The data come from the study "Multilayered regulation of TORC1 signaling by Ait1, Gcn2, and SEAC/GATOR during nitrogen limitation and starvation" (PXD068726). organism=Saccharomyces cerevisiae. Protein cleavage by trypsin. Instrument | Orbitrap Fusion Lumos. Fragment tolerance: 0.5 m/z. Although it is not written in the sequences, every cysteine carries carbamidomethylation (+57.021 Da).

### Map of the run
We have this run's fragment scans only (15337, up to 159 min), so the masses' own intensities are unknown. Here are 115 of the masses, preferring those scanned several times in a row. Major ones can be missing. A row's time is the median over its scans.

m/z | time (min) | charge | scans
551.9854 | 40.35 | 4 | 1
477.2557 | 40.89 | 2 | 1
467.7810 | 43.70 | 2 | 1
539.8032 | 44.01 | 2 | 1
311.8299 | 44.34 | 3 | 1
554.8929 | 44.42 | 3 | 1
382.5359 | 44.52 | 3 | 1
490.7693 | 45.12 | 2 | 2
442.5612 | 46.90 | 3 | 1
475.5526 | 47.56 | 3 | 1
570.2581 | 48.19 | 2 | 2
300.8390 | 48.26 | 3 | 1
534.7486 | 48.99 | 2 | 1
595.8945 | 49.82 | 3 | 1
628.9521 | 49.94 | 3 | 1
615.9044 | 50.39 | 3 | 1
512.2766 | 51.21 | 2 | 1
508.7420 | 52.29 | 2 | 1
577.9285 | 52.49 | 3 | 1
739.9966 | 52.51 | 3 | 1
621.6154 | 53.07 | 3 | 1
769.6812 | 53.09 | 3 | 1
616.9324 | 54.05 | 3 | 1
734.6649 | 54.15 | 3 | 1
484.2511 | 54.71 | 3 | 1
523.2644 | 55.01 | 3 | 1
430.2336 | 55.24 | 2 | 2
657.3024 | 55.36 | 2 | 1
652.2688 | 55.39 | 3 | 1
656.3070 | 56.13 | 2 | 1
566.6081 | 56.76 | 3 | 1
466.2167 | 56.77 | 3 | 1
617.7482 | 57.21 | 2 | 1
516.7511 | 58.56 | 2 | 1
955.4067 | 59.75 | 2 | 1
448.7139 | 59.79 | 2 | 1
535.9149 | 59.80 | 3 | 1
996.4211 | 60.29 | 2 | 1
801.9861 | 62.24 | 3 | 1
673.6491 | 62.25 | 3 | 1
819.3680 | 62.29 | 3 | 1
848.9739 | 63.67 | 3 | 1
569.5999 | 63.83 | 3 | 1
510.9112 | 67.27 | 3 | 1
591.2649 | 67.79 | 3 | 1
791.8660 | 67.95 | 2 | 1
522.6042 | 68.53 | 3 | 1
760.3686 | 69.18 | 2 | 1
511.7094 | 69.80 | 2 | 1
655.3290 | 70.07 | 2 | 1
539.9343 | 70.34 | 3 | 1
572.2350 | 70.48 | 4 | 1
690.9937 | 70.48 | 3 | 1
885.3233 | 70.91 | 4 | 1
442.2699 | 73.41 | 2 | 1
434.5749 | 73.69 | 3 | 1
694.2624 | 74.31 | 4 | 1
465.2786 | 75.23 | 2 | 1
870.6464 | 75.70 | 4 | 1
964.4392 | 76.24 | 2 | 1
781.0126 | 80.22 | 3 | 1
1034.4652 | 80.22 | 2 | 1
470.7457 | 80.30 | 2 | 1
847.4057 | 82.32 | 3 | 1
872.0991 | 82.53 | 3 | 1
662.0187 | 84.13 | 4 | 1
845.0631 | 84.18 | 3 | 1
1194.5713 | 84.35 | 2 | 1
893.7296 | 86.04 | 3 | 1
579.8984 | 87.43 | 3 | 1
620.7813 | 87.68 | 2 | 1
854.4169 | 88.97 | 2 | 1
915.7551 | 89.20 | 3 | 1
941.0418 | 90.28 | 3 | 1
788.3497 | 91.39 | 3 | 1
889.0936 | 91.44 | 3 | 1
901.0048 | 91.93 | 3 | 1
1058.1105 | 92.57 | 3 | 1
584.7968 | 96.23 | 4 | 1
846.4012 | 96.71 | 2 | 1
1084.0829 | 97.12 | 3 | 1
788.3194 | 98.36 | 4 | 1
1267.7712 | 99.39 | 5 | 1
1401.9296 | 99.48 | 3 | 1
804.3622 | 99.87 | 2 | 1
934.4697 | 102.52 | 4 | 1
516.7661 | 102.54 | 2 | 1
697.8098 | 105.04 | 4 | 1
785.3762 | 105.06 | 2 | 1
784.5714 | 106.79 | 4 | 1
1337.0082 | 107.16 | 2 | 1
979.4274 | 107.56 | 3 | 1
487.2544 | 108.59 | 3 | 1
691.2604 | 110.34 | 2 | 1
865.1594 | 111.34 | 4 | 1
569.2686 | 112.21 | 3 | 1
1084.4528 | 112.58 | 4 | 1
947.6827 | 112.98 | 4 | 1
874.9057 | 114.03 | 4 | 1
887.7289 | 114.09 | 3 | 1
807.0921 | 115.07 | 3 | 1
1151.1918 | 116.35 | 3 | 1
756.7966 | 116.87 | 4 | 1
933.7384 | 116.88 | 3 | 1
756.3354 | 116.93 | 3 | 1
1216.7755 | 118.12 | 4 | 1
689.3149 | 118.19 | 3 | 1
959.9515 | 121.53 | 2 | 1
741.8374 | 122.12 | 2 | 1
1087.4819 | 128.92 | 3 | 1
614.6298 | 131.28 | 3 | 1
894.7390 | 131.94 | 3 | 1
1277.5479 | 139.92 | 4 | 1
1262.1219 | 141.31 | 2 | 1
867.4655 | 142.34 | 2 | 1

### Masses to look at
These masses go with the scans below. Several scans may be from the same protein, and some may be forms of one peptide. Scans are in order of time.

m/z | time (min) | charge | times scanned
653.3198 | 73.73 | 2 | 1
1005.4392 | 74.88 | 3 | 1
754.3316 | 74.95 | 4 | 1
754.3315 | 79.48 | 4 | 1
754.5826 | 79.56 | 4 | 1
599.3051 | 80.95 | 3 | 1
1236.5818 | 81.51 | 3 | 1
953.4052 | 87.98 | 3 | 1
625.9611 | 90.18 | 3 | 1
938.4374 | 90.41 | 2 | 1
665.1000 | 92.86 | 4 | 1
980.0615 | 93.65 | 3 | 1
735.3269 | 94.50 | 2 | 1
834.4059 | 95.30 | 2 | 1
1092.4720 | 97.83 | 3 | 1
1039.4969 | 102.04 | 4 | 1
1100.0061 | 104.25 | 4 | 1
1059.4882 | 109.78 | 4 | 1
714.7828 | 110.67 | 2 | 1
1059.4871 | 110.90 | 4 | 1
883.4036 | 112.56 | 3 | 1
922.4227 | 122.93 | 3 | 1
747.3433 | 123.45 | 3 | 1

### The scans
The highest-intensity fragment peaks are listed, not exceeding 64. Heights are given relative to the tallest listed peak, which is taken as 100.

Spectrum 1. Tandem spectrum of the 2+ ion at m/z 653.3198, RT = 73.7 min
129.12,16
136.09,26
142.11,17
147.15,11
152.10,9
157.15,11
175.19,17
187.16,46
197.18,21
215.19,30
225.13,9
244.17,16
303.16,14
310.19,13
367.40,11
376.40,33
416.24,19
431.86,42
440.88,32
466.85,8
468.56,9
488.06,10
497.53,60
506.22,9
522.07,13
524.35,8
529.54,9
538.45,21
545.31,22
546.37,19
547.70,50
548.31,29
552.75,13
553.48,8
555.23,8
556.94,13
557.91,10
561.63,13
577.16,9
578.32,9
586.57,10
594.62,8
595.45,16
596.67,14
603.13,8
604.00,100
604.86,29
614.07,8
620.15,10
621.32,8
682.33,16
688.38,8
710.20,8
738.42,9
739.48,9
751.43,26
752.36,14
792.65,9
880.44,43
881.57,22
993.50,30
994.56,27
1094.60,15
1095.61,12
Putative IDs:
- ITLES[Phospho]HEIQR: 0.99
Fragment ions:
precursor-98^2 604.00
y8-98^2 497.53
y9-98^2 547.70
a2 187.16
y7-98 880.44
y6-98^2 376.40
y7-98^2 440.88
b2 215.19
y8-98 993.50
y6-98 751.43
y7-98 isotope 881.57
y4 545.31
b2-18 197.18
y3 416.24
y1 175.19
y5 682.33
y9-98 1094.60
y6-98 isotope 752.36
y2 303.16
b3-18 310.19
y9-98 isotope 1095.61
y1-18 157.15

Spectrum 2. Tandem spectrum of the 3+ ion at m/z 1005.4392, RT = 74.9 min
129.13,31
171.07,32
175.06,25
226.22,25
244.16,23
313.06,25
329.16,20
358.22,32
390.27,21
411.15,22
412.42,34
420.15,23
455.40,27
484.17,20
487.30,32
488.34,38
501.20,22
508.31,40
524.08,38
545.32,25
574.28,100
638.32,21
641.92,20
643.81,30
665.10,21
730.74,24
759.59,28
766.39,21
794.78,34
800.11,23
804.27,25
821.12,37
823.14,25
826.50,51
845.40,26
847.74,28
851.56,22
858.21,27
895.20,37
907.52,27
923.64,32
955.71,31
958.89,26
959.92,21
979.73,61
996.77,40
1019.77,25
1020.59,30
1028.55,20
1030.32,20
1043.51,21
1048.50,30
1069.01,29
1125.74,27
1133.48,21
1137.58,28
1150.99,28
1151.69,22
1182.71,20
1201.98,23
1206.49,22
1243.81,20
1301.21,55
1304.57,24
Putative IDs:
- TSQSNVGDAVGNADS[Phospho]VEFNSEHDSPSKR: 0.60
- TSQSNVGDAVGNADSVEFNS[Phospho]EHDSPSKR: 0.20
The site of the modification is ambiguous.
Fragment ions (first sequence):
y5 574.28
y18-98^2 979.73
y7 826.50
y4 487.30
b2-18 171.07
y8 955.71
y19-18^2 1069.01
y15^2 907.52
y1 175.06
y4^2 244.16
b5-17 501.20
y3 390.27
y13^2 766.39
b20^2 1030.32
y18^2 1028.55

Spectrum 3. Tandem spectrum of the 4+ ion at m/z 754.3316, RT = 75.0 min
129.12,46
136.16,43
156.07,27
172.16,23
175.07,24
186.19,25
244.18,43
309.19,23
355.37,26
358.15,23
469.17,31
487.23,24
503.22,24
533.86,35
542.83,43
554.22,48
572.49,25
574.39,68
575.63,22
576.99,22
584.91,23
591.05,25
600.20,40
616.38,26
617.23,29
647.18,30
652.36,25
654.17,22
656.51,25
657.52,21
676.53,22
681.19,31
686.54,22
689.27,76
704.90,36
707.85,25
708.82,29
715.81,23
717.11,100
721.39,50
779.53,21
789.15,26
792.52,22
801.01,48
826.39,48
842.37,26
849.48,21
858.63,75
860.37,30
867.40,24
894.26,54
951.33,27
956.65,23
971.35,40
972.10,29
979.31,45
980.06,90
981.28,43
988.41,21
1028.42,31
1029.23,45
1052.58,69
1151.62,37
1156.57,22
Putative IDs:
- TSQSNVGDAVGNADS[Phospho]VEFNSEHDSPSKR: 0.98
Fragment ions:
y6 689.27
y15-98^2 858.63
y5 574.39
y7 826.39
y14-98^2 801.01
y19-98^2 1029.23
y4^2 244.18
y18^2 1028.42
b9 860.37
b6 617.23
y27^3 972.10
b8 789.15
b9-18 842.37
y11^2 652.36
y4 487.23
y1 175.07
y10 1156.57
a11 988.41

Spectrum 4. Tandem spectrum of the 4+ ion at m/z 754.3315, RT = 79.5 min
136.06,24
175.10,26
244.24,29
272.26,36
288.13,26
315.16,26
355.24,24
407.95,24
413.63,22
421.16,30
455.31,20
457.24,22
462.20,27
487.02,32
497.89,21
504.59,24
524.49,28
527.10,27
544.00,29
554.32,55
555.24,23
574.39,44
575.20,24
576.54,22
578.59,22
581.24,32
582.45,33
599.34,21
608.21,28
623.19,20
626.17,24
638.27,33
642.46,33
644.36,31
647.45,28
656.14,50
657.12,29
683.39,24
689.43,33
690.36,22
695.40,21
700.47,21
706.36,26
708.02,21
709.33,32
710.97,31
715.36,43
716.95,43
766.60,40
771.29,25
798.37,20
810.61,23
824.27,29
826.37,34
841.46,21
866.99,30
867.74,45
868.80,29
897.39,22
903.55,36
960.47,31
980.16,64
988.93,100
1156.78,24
Putative IDs:
- TSQS[Phospho]NVGDAVGNADSVEFNSEHDSPSKR: 0.35
- T[Phospho]SQSNVGDAVGNADSVEFNSEHDSPSKR: 0.25
- TS[Phospho]QSNVGDAVGNADSVEFNSEHDSPSKR: 0.25
The site of the modification is ambiguous.
Fragment ions (first sequence):
y18^2 988.93
y15^2 867.74
y5 574.39
y12^2 716.95
y13^2 766.60
y7 826.37
y6 689.43
y4 487.02
y4^2 244.24
y1 175.10
b8-98 771.29
y10 1156.78
b6-98 599.34

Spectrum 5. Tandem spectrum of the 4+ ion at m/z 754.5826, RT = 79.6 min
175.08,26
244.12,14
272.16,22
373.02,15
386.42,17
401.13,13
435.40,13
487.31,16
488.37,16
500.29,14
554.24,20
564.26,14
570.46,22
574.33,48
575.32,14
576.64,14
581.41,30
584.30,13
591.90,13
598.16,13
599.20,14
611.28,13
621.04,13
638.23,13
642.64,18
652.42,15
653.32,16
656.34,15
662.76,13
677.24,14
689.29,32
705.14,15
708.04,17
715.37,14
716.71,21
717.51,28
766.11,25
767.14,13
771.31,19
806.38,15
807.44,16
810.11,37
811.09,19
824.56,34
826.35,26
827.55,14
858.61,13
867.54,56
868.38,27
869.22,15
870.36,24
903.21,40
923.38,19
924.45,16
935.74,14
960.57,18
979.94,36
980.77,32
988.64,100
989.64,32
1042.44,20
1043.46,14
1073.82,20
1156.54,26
Putative IDs:
- TSQS[Phospho]NVGDAVGNADSVEFNSEHDSPSKR with an M+1 precursor: 0.40
- TS[Phospho]QSNVGDAVGNADSVEFNSEHDSPSKR with an M+1 precursor: 0.35
- T[Phospho]SQSNVGDAVGNADSVEFNSEHDSPSKR with an M+1 precursor: 0.25
The site of the modification is ambiguous.
Fragment ions (first sequence):
y18^2 988.64
y15^2 867.54
y5 574.33
y16^2 903.21
y14^2 810.11
y6 689.29
y10 1156.54
y7 826.35
y1 175.08
y9 1042.44
b8-98 771.31
y4 487.31
b17-98^2 807.44
y11^2 652.42
b7-98 656.34
b6-98 599.20
y9 isotope 1043.46
y4^2 244.12
y5 isotope 575.32
b5 598.16

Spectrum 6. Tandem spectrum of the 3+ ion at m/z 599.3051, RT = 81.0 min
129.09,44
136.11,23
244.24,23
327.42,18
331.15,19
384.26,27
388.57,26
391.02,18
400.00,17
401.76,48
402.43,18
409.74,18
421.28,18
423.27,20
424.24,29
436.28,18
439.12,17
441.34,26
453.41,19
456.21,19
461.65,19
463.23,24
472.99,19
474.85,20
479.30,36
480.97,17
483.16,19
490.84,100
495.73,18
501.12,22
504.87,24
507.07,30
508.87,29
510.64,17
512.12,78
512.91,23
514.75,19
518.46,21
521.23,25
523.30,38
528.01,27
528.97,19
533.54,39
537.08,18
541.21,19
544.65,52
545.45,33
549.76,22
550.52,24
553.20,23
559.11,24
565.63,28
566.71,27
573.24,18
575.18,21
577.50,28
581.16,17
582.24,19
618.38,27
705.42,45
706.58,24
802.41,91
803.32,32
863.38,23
Putative IDs:
- KINT[Phospho]NETLPSSLSSPK: 0.90
- KINTNET[Phospho]LPSSLSSPK: 0.05
The site of the modification is ambiguous.
Fragment ions (first sequence):
y8 802.41
y8^2 401.76
y7 705.42
y1-18 129.09
y8 isotope 803.32
y10^2 508.87
y6 618.38
b7^2 441.34
y7 isotope 706.58
b7-18 863.38
y2 244.24
y3 331.15
y11^2 573.24

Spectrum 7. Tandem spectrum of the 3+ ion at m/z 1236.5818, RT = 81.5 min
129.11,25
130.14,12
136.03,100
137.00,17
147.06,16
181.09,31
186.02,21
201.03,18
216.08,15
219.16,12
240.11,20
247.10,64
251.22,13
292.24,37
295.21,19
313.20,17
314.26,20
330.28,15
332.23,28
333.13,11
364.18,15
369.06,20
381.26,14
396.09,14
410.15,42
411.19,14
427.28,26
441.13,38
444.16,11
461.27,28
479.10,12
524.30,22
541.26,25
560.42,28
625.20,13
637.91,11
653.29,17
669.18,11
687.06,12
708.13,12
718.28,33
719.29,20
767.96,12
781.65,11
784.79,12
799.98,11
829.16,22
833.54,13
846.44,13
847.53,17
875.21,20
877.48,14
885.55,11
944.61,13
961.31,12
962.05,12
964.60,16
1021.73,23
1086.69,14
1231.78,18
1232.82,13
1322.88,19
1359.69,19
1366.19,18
Putative IDs:
- MDYQPSQQPDSLQNQGFQQQQEQQQGTVEGKK: 0.90
Fragment ions:
immonium Y 136.03
b2 247.10
b3 410.15
y7 718.28
y4 461.27
y5 560.42
y3 332.23
y1-18 129.11
y3-18 314.26
y7 isotope 719.29
y12 1359.69
y1 147.06
y19-18^2 1086.69
b3 isotope 411.19
y8 846.44
a2 219.16

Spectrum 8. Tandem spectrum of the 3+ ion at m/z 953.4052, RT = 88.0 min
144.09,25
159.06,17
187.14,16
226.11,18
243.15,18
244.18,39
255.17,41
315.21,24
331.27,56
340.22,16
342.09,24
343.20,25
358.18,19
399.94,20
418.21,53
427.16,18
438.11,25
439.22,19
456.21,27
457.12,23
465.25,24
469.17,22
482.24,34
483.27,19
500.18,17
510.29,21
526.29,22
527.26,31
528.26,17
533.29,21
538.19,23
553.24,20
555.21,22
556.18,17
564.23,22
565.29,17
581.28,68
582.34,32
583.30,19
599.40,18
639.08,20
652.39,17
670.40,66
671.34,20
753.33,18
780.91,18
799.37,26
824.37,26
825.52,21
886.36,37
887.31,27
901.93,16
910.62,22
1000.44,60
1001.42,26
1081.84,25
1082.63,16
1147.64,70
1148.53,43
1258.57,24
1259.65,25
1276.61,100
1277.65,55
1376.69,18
Compared with scan 3, this peptide measures about 156.10 Da lighter. Shifted by that mass: that scan's y4 to 331.27 (y3 here), y5 to 418.21 (y4 here), y6 to 533.29 (y5 here), y7 to 670.40 (y6 here), y10 to 1000.44 (y9 here).
Putative IDs:
- TSQS[Phospho]NVGDAVGNADSVEFNSEHDSPSK: 0.60
- TS[Phospho]QSNVGDAVGNADSVEFNSEHDSPSK: 0.25
- T[Phospho]SQSNVGDAVGNADSVEFNSEHDSPSK: 0.10
The site of the modification is ambiguous.
Fragment ions (first sequence):
y11 1276.61
y10 1147.64
y6 670.40
y9 1000.44
y3 331.27
y11 isotope 1277.65
y4 418.21
y10 isotope 1148.53
y8 886.36
y8 isotope 887.31
a4 456.21
y7 799.37
y9 isotope 1001.42
y21^2 1081.84
y11-18 1258.57
y17^2 910.62
y5 533.29
y11^2 639.08
y6 isotope 671.34
b6-98 599.40
y6-18 652.39
b5-98 500.18

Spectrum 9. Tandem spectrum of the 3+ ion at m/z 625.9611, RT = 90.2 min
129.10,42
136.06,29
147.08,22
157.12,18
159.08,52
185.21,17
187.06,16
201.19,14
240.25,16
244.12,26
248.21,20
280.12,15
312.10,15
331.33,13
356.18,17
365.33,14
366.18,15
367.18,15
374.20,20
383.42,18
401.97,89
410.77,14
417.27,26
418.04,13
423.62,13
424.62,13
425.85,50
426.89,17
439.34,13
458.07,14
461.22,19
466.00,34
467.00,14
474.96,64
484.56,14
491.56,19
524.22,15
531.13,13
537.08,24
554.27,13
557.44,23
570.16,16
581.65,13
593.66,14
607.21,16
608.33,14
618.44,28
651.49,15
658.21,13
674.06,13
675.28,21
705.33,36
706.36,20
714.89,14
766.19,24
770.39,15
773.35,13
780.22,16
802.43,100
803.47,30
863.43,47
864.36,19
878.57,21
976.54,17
Compared with scan 6, the neutral mass is about 79.97 Da heavier. Recurring here: scan 6's y2, y6, y7, y8 and y8^2.
Putative IDs:
- KINT[Phospho]NET[Phospho]LPSSLSSPK: 0.99
Fragment ions:
y8 802.43
y8^2 401.97
b7-98 863.43
y1-18 129.10
y7 705.33
y8 isotope 803.47
y6 618.44
y2 244.12
y1 147.08
y7 isotope 706.36
b7-98 isotope 864.36
b3 356.18
b6 780.22
precursor-98^3 593.66
b13^2 773.35

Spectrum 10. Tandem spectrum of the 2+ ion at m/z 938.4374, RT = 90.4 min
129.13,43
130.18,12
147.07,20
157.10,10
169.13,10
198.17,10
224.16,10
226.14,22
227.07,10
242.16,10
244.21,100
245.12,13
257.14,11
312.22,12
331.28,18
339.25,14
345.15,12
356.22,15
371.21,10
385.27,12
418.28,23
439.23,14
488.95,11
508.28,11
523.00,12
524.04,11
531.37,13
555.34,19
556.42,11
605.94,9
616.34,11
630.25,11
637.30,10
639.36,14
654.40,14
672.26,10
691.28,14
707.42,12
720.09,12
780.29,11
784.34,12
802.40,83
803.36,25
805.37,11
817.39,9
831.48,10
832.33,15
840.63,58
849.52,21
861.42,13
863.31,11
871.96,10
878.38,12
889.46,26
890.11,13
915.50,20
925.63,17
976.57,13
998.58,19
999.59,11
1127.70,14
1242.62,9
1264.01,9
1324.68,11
The same neutral mass as scan 9, in a different charge state and at about the same time. The peaks in common include that scan's b3, b6, y1, y2 and y8.
Putative IDs:
- KINT[Phospho]NET[Phospho]LPSSLSSPK: 0.99
Fragment ions:
y2 244.21
y8 802.40
y1-18 129.13
precursor-98^2 889.46
y8 isotope 803.36
y4 418.28
y2-18 226.14
y1 147.07
y9 915.50
y10-98 998.58
y3 331.28
b3 356.22
b4-98 439.23
b3-17 339.25
y5 531.37
y10-98 isotope 999.59
b8-98^2 488.95
b7-98 863.31
b6 780.29
b2-18 224.16
b2 242.16

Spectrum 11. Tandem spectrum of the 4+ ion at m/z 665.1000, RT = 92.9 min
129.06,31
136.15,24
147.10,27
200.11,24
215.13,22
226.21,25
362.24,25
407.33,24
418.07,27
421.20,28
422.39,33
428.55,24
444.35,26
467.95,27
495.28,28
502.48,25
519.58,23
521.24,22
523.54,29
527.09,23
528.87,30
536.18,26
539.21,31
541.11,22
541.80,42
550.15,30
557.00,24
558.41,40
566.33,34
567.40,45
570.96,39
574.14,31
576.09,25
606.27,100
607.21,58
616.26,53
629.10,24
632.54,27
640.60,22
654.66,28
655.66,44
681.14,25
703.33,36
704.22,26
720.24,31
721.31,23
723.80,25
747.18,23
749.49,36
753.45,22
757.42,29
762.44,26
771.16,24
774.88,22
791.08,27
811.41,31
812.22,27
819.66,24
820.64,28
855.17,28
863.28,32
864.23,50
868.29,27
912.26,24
Putative IDs:
- KPPHSQGKIS[Phospho]PVSESLAINPFSQK with an M+1 precursor: 0.45
- KPPHS[Phospho]QGKISPVSESLAINPFSQK with an M+1 precursor: 0.25
- KPPHSQGKISPVS[Phospho]ESLAINPFSQK with an M+1 precursor: 0.05
The site of the modification is ambiguous.
Fragment ions (first sequence):
y5 606.27
b10^2 570.96
y1-18 129.06
y6 720.24
y22^3 or b15-18^2 811.41
b15^2 820.64
y1 147.10
y3 362.24
b2 226.21
precursor-98^4 640.60

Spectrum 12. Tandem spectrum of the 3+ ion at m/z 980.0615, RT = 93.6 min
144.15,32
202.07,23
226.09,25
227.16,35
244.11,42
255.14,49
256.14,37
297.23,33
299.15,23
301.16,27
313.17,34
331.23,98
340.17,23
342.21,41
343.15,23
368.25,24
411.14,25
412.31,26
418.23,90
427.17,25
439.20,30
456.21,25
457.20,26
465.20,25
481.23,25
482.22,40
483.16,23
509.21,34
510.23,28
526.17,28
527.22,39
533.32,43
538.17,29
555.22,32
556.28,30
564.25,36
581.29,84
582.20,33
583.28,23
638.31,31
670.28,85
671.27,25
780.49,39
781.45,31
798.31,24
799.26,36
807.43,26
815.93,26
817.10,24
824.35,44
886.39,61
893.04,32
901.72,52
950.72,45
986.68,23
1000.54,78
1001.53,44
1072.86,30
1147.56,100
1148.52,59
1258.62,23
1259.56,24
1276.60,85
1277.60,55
Putative IDs:
- TSQS[Phospho]NVGDAVGNADS[Phospho]VEFNSEHDSPSK: 0.45
- TS[Phospho]QSNVGDAVGNADS[Phospho]VEFNSEHDSPSK: 0.35
- T[Phospho]SQSNVGDAVGNADS[Phospho]VEFNSEHDSPSK: 0.10
The site of the modification is ambiguous.
Fragment ions (first sequence):
y10 1147.56
y3 331.23
y4 418.23
y6 670.28
y11 1276.60
y9 1000.54
y8 886.39
y10 isotope 1148.52
y11 isotope 1277.60
y17^2 950.72
y9 isotope 1001.53
y5 533.32
y14-98^2 780.49
y7 799.26
y15-98^2 815.93
y6 isotope 671.27
a4 456.21
y11-17 1259.56
b3-18 299.15
y19-98^2 986.68
y11-18 1258.62

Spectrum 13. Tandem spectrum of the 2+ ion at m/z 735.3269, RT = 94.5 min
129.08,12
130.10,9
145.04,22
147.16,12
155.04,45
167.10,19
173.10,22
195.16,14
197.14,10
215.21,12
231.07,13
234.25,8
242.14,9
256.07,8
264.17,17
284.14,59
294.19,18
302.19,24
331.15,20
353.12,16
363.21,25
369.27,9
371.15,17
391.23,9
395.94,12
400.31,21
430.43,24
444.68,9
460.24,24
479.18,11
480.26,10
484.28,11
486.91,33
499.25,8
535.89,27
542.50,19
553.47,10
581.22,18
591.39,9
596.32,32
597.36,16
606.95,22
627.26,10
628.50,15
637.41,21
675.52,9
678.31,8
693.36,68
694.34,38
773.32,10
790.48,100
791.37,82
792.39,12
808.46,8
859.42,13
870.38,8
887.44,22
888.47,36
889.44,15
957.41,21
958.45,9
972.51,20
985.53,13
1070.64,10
Putative IDs:
- ATEIS[Phospho]PPPVS[Phospho]PSK: 0.99
Fragment ions:
y8-98 790.48
y7 791.37
y7-98 693.36
b3-18 284.14
b2-18 155.04
y6 694.34
y8 888.47
y6-98 596.32
y10-98^2 535.89
b3 302.19
b2 173.10
a2 145.04
y4-98 400.31
y9-98 957.41
b9 972.51
y3 331.15
b6-98 581.22
y8 isotope 889.44
y1 147.16
y7 isotope 792.39
y1-18 129.08
b5-98 484.28
y10-98 1070.64
y9-98 isotope 958.45
y8^2 444.68
y5-98 499.25
y8-18 870.38
y2 234.25
b7-98 678.31

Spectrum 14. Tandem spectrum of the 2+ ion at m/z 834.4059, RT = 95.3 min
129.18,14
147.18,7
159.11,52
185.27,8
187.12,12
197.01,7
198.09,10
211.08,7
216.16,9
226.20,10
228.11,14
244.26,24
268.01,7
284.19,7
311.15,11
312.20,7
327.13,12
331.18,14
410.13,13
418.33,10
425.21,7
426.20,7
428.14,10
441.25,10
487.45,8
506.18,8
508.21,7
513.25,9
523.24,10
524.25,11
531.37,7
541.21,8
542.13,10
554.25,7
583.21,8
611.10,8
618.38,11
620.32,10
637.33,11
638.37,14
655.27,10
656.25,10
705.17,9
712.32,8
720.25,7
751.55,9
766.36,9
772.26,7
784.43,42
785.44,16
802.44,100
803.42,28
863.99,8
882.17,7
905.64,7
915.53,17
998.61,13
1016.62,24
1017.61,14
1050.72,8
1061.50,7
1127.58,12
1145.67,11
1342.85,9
Relative to scan 6, this peptide measures about 128.10 Da lighter. Recurring here: scan 6's y2, y3, y6 and y8.
Putative IDs:
- INT[Phospho]NETLPSSLSSPK: 0.98
Fragment ions:
y8 802.44
y8-18 784.43
y8 isotope 803.42
y2 244.26
y10 1016.62
y9 915.53
y8-18 isotope 785.44
y1-18 129.18
b2 228.11
y10 isotope 1017.61
y3 331.18
y10-18 998.61
y11-18 1127.58
y11 1145.67
y6 618.38
b3-98 311.15
y2-18 226.20
b6-98 655.27
y4 418.33
b4 523.24
y5-18 513.25
y13-98 1342.85
b4-17 506.18
y5 531.37
b2-17 211.08
y1 147.18
b5-98 554.25
b4-98 425.21

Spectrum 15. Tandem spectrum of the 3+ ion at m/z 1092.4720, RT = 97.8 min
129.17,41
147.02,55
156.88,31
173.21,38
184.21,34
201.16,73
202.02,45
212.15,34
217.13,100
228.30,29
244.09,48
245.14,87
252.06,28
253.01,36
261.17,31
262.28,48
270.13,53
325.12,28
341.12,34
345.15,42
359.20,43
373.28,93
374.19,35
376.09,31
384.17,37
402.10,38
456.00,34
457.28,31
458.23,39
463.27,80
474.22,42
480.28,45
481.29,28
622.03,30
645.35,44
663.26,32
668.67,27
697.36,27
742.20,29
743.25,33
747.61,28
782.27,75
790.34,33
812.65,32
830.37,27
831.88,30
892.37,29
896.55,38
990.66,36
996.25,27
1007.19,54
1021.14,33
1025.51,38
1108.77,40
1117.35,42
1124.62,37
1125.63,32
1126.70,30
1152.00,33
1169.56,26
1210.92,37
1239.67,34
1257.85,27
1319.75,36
Putative IDs:
- ISSNPFQTENLSSSSENDDVENHS[Phospho]LSNDK with an M+1 precursor: 0.80
Fragment ions:
y4 463.27
b2 201.16
y1 147.02
y2 262.28
y6-98 645.35
y1-18 129.17
y9-98 or y27^3 1025.51
a2 173.21
b4 402.10
y10-98 1124.62
y11-98 1239.67
y6 743.25
b15^2 790.34
y10-98 isotope 1125.63
y3 376.09
b23-18^2 1257.85

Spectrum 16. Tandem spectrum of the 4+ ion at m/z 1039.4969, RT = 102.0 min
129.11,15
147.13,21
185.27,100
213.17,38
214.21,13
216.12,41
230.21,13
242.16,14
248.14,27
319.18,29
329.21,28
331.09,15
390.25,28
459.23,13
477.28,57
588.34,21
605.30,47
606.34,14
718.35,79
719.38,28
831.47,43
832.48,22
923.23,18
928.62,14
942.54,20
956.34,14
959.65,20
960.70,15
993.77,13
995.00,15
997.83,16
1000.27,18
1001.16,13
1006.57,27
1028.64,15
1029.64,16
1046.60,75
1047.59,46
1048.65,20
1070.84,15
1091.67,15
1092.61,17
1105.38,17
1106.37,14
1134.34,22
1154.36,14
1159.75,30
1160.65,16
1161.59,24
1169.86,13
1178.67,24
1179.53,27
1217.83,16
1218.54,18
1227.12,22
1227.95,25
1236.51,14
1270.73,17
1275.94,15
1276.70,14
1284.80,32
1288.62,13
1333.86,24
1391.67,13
Putative IDs:
- VISQDTQPHQQKS[Phospho]PSHDNEAGSVDNSEISQLLQSAATK: 0.65
- VISQDTQPHQQKSPS[Phospho]HDNEAGSVDNSEISQLLQSAATK: 0.15
- VISQDTQPHQQKSPSHDNEAGS[Phospho]VDNSEISQLLQSAATK: 0.05
The site of the modification is ambiguous.
Fragment ions (first sequence):
a2 185.27
y7 718.35
y10 1046.60
y5 477.28
y6 605.30
y10 isotope 1047.59
y8 831.47
b2 213.17
b24-98^2 1284.80
y11 1159.75
y3 319.18
y7 isotope 719.38
y4 390.25
y2 248.14
b9 1006.57
b24^2 1333.86
y8 isotope 832.48
y6-17 588.34
y1 147.13
y9-17 942.54
y12-18 1270.73
y11 isotope 1160.65
b23^2 1275.94
y1-18 129.11
b20^2 1154.36
y6 isotope 606.34
y5-18 459.23
y12 1288.62

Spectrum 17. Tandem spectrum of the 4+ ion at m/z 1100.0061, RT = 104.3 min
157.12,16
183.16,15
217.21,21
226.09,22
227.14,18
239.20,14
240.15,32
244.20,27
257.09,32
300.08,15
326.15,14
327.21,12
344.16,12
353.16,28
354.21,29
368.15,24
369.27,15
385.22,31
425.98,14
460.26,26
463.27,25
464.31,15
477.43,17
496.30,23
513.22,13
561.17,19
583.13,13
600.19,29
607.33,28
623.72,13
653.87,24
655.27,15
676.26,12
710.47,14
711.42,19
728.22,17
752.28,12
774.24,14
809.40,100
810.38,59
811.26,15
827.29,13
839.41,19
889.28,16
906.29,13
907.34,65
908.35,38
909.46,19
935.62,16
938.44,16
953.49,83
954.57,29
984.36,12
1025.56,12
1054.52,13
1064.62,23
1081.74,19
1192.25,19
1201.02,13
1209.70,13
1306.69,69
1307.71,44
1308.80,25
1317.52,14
Putative IDs:
- SRFS[Phospho]FSDPFSNDSPLSQQQSQQQQQQPQQPQQHSTQK: 0.55
- SRFSFSDPFSNDS[Phospho]PLSQQQSQQQQQQPQQPQQHSTQK: 0.15
- S[Phospho]RFSFSDPFSNDSPLSQQQSQQQQQQPQQPQQHSTQK: 0.05
The site of the modification is ambiguous.
Fragment ions (first sequence):
b7-98 809.40
y8 953.49
y11 1306.69
b7 907.34
b7-98 isotope 810.38
y11 isotope 1307.71
b7 isotope 908.35
y2-18 257.09
y5 600.19
y8 isotope 954.57
b5^2 353.16
b5-98 607.33
b2 244.20
b4-98 460.26
y4 463.27
y11^2 653.87
b2-18 226.09
y18^2 1081.74
y7-17 839.41
y8^2 477.43
b7-18 889.28
b6-18 774.24
b18^2 1054.52
y10 or y20^2 1209.70

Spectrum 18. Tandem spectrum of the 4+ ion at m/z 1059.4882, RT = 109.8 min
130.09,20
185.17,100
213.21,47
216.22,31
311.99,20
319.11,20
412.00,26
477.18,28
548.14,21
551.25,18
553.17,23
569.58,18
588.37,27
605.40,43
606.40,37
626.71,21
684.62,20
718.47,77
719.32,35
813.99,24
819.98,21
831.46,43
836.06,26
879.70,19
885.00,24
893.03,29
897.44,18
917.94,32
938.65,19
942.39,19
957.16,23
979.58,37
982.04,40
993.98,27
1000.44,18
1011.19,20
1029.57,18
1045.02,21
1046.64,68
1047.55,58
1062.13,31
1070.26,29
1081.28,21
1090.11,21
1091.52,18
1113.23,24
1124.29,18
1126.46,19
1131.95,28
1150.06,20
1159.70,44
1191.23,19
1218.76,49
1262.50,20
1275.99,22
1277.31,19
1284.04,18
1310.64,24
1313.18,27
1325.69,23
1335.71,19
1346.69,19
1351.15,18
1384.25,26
Putative IDs:
- VISQDTQPHQQKS[Phospho]PSHDNEAGS[Phospho]VDNSEISQLLQSAATK: 0.20
- VISQDTQPHQQKS[Phospho]PSHDNEAGSVDNS[Phospho]EISQLLQSAATK: 0.15
- VISQDTQPHQQKS[Phospho]PS[Phospho]HDNEAGSVDNSEISQLLQSAATK: 0.15
- VIS[Phospho]QDTQPHQQKS[Phospho]PSHDNEAGSVDNSEISQLLQSAATK: 0.10
The site of the modification is ambiguous.
Fragment ions (first sequence):
a2 185.17
y7 718.47
y10 1046.64
b2 213.21
y11 1159.70
y6 605.40
y8 831.46
y7 isotope 719.32
b19-98^2 1070.26
y5 477.18
y6-17 588.37
y1-17 130.09
y3 319.11
y19^2 1000.44
y10-17 1029.57

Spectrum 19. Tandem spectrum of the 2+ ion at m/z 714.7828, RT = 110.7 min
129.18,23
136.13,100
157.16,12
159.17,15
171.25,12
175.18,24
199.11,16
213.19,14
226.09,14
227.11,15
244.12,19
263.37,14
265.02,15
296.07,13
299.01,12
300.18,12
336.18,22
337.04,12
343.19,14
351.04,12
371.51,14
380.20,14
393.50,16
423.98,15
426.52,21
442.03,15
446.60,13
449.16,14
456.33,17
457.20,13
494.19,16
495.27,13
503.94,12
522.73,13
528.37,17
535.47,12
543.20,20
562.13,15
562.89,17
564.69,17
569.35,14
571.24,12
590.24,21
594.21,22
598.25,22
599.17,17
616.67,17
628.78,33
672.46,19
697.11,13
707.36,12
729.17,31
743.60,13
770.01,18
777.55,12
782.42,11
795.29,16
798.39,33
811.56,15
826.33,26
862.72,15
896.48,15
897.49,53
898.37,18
Putative IDs: not identified

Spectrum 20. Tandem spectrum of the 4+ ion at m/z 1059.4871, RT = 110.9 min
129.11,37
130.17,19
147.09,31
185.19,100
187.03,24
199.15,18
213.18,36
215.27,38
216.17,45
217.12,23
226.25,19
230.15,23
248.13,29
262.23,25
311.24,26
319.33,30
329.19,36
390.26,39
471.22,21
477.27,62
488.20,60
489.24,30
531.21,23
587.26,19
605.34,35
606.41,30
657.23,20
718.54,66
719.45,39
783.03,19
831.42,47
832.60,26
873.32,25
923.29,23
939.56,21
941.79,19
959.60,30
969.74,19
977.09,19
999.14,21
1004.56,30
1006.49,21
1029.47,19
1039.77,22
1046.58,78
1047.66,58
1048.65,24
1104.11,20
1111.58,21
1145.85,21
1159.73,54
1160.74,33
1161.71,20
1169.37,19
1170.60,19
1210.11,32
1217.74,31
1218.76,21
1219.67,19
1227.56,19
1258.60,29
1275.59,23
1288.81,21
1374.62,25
Putative IDs:
- VISQDTQPHQQKS[Phospho]PS[Phospho]HDNEAGSVDNSEISQLLQSAATK: 0.25
- VISQDTQPHQQKS[Phospho]PSHDNEAGS[Phospho]VDNSEISQLLQSAATK: 0.20
- VISQDTQPHQQKS[Phospho]PSHDNEAGSVDNS[Phospho]EISQLLQSAATK: 0.15
- VIS[Phospho]QDTQPHQQKS[Phospho]PSHDNEAGSVDNSEISQLLQSAATK: 0.05
The site of the modification is ambiguous.
Fragment ions (first sequence):
a2 185.19
y10 1046.58
y7 718.54
y5 477.27
y10 isotope 1047.66
y11 1159.73
y8 831.42
y4 390.26
y7 isotope 719.45
y1-18 129.11
b2 213.18
y6 605.34
y11 isotope 1160.74
y1 147.09
b22-98^2 1217.74
y9 959.60
y3 319.33
y2 248.13
y8 isotope 832.60
y2-18 230.15
y12 1288.81
b20-98^2 1145.85
b9 1006.49
y6-18 587.26

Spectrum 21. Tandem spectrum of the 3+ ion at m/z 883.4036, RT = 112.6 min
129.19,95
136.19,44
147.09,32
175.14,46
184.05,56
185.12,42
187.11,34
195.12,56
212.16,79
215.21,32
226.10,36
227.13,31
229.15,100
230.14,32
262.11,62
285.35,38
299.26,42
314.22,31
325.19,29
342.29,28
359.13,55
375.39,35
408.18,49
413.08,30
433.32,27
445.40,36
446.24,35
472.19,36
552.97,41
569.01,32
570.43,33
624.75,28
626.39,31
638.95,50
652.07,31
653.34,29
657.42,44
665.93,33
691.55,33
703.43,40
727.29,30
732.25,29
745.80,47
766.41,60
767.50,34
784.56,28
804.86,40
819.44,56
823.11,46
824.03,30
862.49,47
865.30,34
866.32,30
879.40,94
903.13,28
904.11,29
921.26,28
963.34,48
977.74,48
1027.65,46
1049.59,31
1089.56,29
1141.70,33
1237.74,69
Putative IDs:
- NNINNSTKDELS[Phospho]PNFLNEDNFK with an M+1 precursor: 0.65
- NNINNS[Phospho]TKDELSPNFLNEDNFK with an M+1 precursor: 0.20
- NNINNST[Phospho]KDELSPNFLNEDNFK with an M+1 precursor: 0.15
The site of the modification is ambiguous.
Fragment ions (first sequence):
b2 229.15
y1-18 129.19
y7 879.40
y10 1237.74
y6 766.41
y3 408.18
b6 657.42
y6 isotope 767.50
b5 570.43
y1 147.09
a3 314.22
b3-17 325.19
y15-18^3 624.75
b3 342.29

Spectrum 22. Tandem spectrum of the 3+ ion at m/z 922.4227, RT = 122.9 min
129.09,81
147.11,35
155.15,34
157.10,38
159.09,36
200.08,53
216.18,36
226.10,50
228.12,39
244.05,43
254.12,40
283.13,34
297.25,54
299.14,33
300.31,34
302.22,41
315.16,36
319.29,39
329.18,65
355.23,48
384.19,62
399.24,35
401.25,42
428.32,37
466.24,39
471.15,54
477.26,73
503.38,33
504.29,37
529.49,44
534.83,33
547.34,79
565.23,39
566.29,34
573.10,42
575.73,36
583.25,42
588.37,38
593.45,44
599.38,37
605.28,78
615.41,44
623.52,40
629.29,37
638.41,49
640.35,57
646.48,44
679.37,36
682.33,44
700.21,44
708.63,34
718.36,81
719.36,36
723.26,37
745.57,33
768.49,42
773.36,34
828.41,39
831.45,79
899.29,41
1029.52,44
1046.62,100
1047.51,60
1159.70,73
Putative IDs:
- S[Phospho]PSHDNEAGSVDNSEISQLLQSAATK: 0.65
- SPSHDNEAGS[Phospho]VDNSEISQLLQSAATK: 0.15
- SPS[Phospho]HDNEAGSVDNSEISQLLQSAATK: 0.10
The site of the modification is ambiguous.
Fragment ions (first sequence):
y10 1046.62
y1-18 129.09
y7 718.36
y8 831.45
y6 605.28
y11 1159.70
y5 477.26
y10 isotope 1047.51
y3 319.29
y7 isotope 719.36
y1 147.11
y14^2 745.57

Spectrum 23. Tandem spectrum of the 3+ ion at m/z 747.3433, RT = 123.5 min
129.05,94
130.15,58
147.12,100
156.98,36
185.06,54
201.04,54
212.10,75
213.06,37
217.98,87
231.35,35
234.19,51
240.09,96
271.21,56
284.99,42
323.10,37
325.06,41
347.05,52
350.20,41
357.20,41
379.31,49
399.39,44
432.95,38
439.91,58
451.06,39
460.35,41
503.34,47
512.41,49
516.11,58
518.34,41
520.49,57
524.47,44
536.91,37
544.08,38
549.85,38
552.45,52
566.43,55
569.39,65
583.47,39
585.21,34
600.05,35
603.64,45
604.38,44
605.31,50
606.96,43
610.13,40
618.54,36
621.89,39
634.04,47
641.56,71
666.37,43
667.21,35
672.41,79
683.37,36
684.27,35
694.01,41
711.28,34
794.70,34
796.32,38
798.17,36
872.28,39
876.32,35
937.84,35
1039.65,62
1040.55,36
Putative IDs:
- GCLTFEPNPSPNSS[Phospho]PDLLSK: 0.75
- GCLTFEPNPSPNS[Phospho]SPDLLSK: 0.10
- GCLTFEPNPS[Phospho]PNSSPDLLSK: 0.05
The site of the modification is ambiguous.
Fragment ions (first sequence):
y1 147.12
b2 217.98
y6 672.41
y10^2 569.39
b10^2 552.45
y2 234.19
y4 460.35

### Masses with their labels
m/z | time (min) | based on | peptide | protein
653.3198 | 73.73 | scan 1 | ITLES[Phospho]HEIQR | ITR1
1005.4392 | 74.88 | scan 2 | TSQSNVGDAVGNADS[Phospho]VEFNSEHDSPSKR (site uncertain) | ITR1
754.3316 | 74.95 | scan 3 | TSQSNVGDAVGNADS[Phospho]VEFNSEHDSPSKR | ITR1
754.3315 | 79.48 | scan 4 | TSQS[Phospho]NVGDAVGNADSVEFNSEHDSPSKR (site uncertain) | ITR1
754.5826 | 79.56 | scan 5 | TSQS[Phospho]NVGDAVGNADSVEFNSEHDSPSKR with an M+1 precursor (site uncertain) | ITR1
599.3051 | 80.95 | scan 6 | KINT[Phospho]NETLPSSLSSPK (site uncertain) | YPK2
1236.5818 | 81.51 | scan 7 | MDYQPSQQPDSLQNQGFQQQQEQQQGTVEGKK | GAL83
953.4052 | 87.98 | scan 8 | TSQS[Phospho]NVGDAVGNADSVEFNSEHDSPSK (site uncertain) | ITR1
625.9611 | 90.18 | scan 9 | KINT[Phospho]NET[Phospho]LPSSLSSPK | YPK2
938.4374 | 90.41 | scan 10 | KINT[Phospho]NET[Phospho]LPSSLSSPK | YPK2
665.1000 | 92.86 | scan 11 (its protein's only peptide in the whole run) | KPPHSQGKIS[Phospho]PVSESLAINPFSQK with an M+1 precursor (only a guess) | GFD1, if the peptide is right (rests on one peptide)
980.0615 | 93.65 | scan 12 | TSQS[Phospho]NVGDAVGNADS[Phospho]VEFNSEHDSPSK (site uncertain) | ITR1
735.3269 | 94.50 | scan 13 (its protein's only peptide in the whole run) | ATEIS[Phospho]PPPVS[Phospho]PSK | GFD1 (rests on one peptide)
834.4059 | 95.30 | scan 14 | INT[Phospho]NETLPSSLSSPK | YPK2
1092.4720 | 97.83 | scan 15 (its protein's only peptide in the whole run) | ISSNPFQTENLSSSSENDDVENHS[Phospho]LSNDK with an M+1 precursor (uncertain) | LCB4, if the peptide is right (rests on one peptide)
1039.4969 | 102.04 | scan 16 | VISQDTQPHQQKS[Phospho]PSHDNEAGSVDNSEISQLLQSAATK (site uncertain) | REB1
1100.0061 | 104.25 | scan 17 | SRFS[Phospho]FSDPFSNDSPLSQQQSQQQQQQPQQPQQHSTQK (uncertain) | WHI3, if the peptide is right
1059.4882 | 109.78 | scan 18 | VISQDTQPHQQKS[Phospho]PSHDNEAGS[Phospho]VDNSEISQLLQSAATK (only a guess) | REB1, if the peptide is right
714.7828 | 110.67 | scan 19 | unknown | -
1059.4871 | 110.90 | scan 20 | VISQDTQPHQQKS[Phospho]PS[Phospho]HDNEAGSVDNSEISQLLQSAATK (only a guess) | REB1, if the peptide is right
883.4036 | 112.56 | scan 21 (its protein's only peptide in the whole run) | NNINNSTKDELS[Phospho]PNFLNEDNFK with an M+1 precursor (site uncertain) | LCB4 (rests on one peptide)
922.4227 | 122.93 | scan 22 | S[Phospho]PSHDNEAGSVDNSEISQLLQSAATK (site uncertain) | REB1
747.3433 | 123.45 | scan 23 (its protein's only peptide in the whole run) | GCLTFEPNPSPNSS[Phospho]PDLLSK (site uncertain) | LCB4 (rests on one peptide)

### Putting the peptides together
- Scans 1, 2, 3, 4, 5, 8 and 12: 3 peptides of Myo-inositol transporter 1 (ITR1, P30605). These scans cover residues 12-39 and 42-51 of its 584 residues.
- Scans 6, 9, 10 and 14: 2 peptides of Serine/threonine-protein kinase YPK2/YKR2 (YPK2, P18961). These scans cover residues 60-75 of its 677 residues.
- Scans 16 and 22: 2 peptides of DNA-binding protein REB1 (REB1, P21538). These scans cover residues 343-380 of its 810 residues. Scans 18 and 20 may belong here too.
- Scans 21 and 23: 2 peptides of Sphingoid long chain base kinase 4 (LCB4, Q12246). These scans cover residues 442-483 of its 624 residues. Scan 15 may belong here too.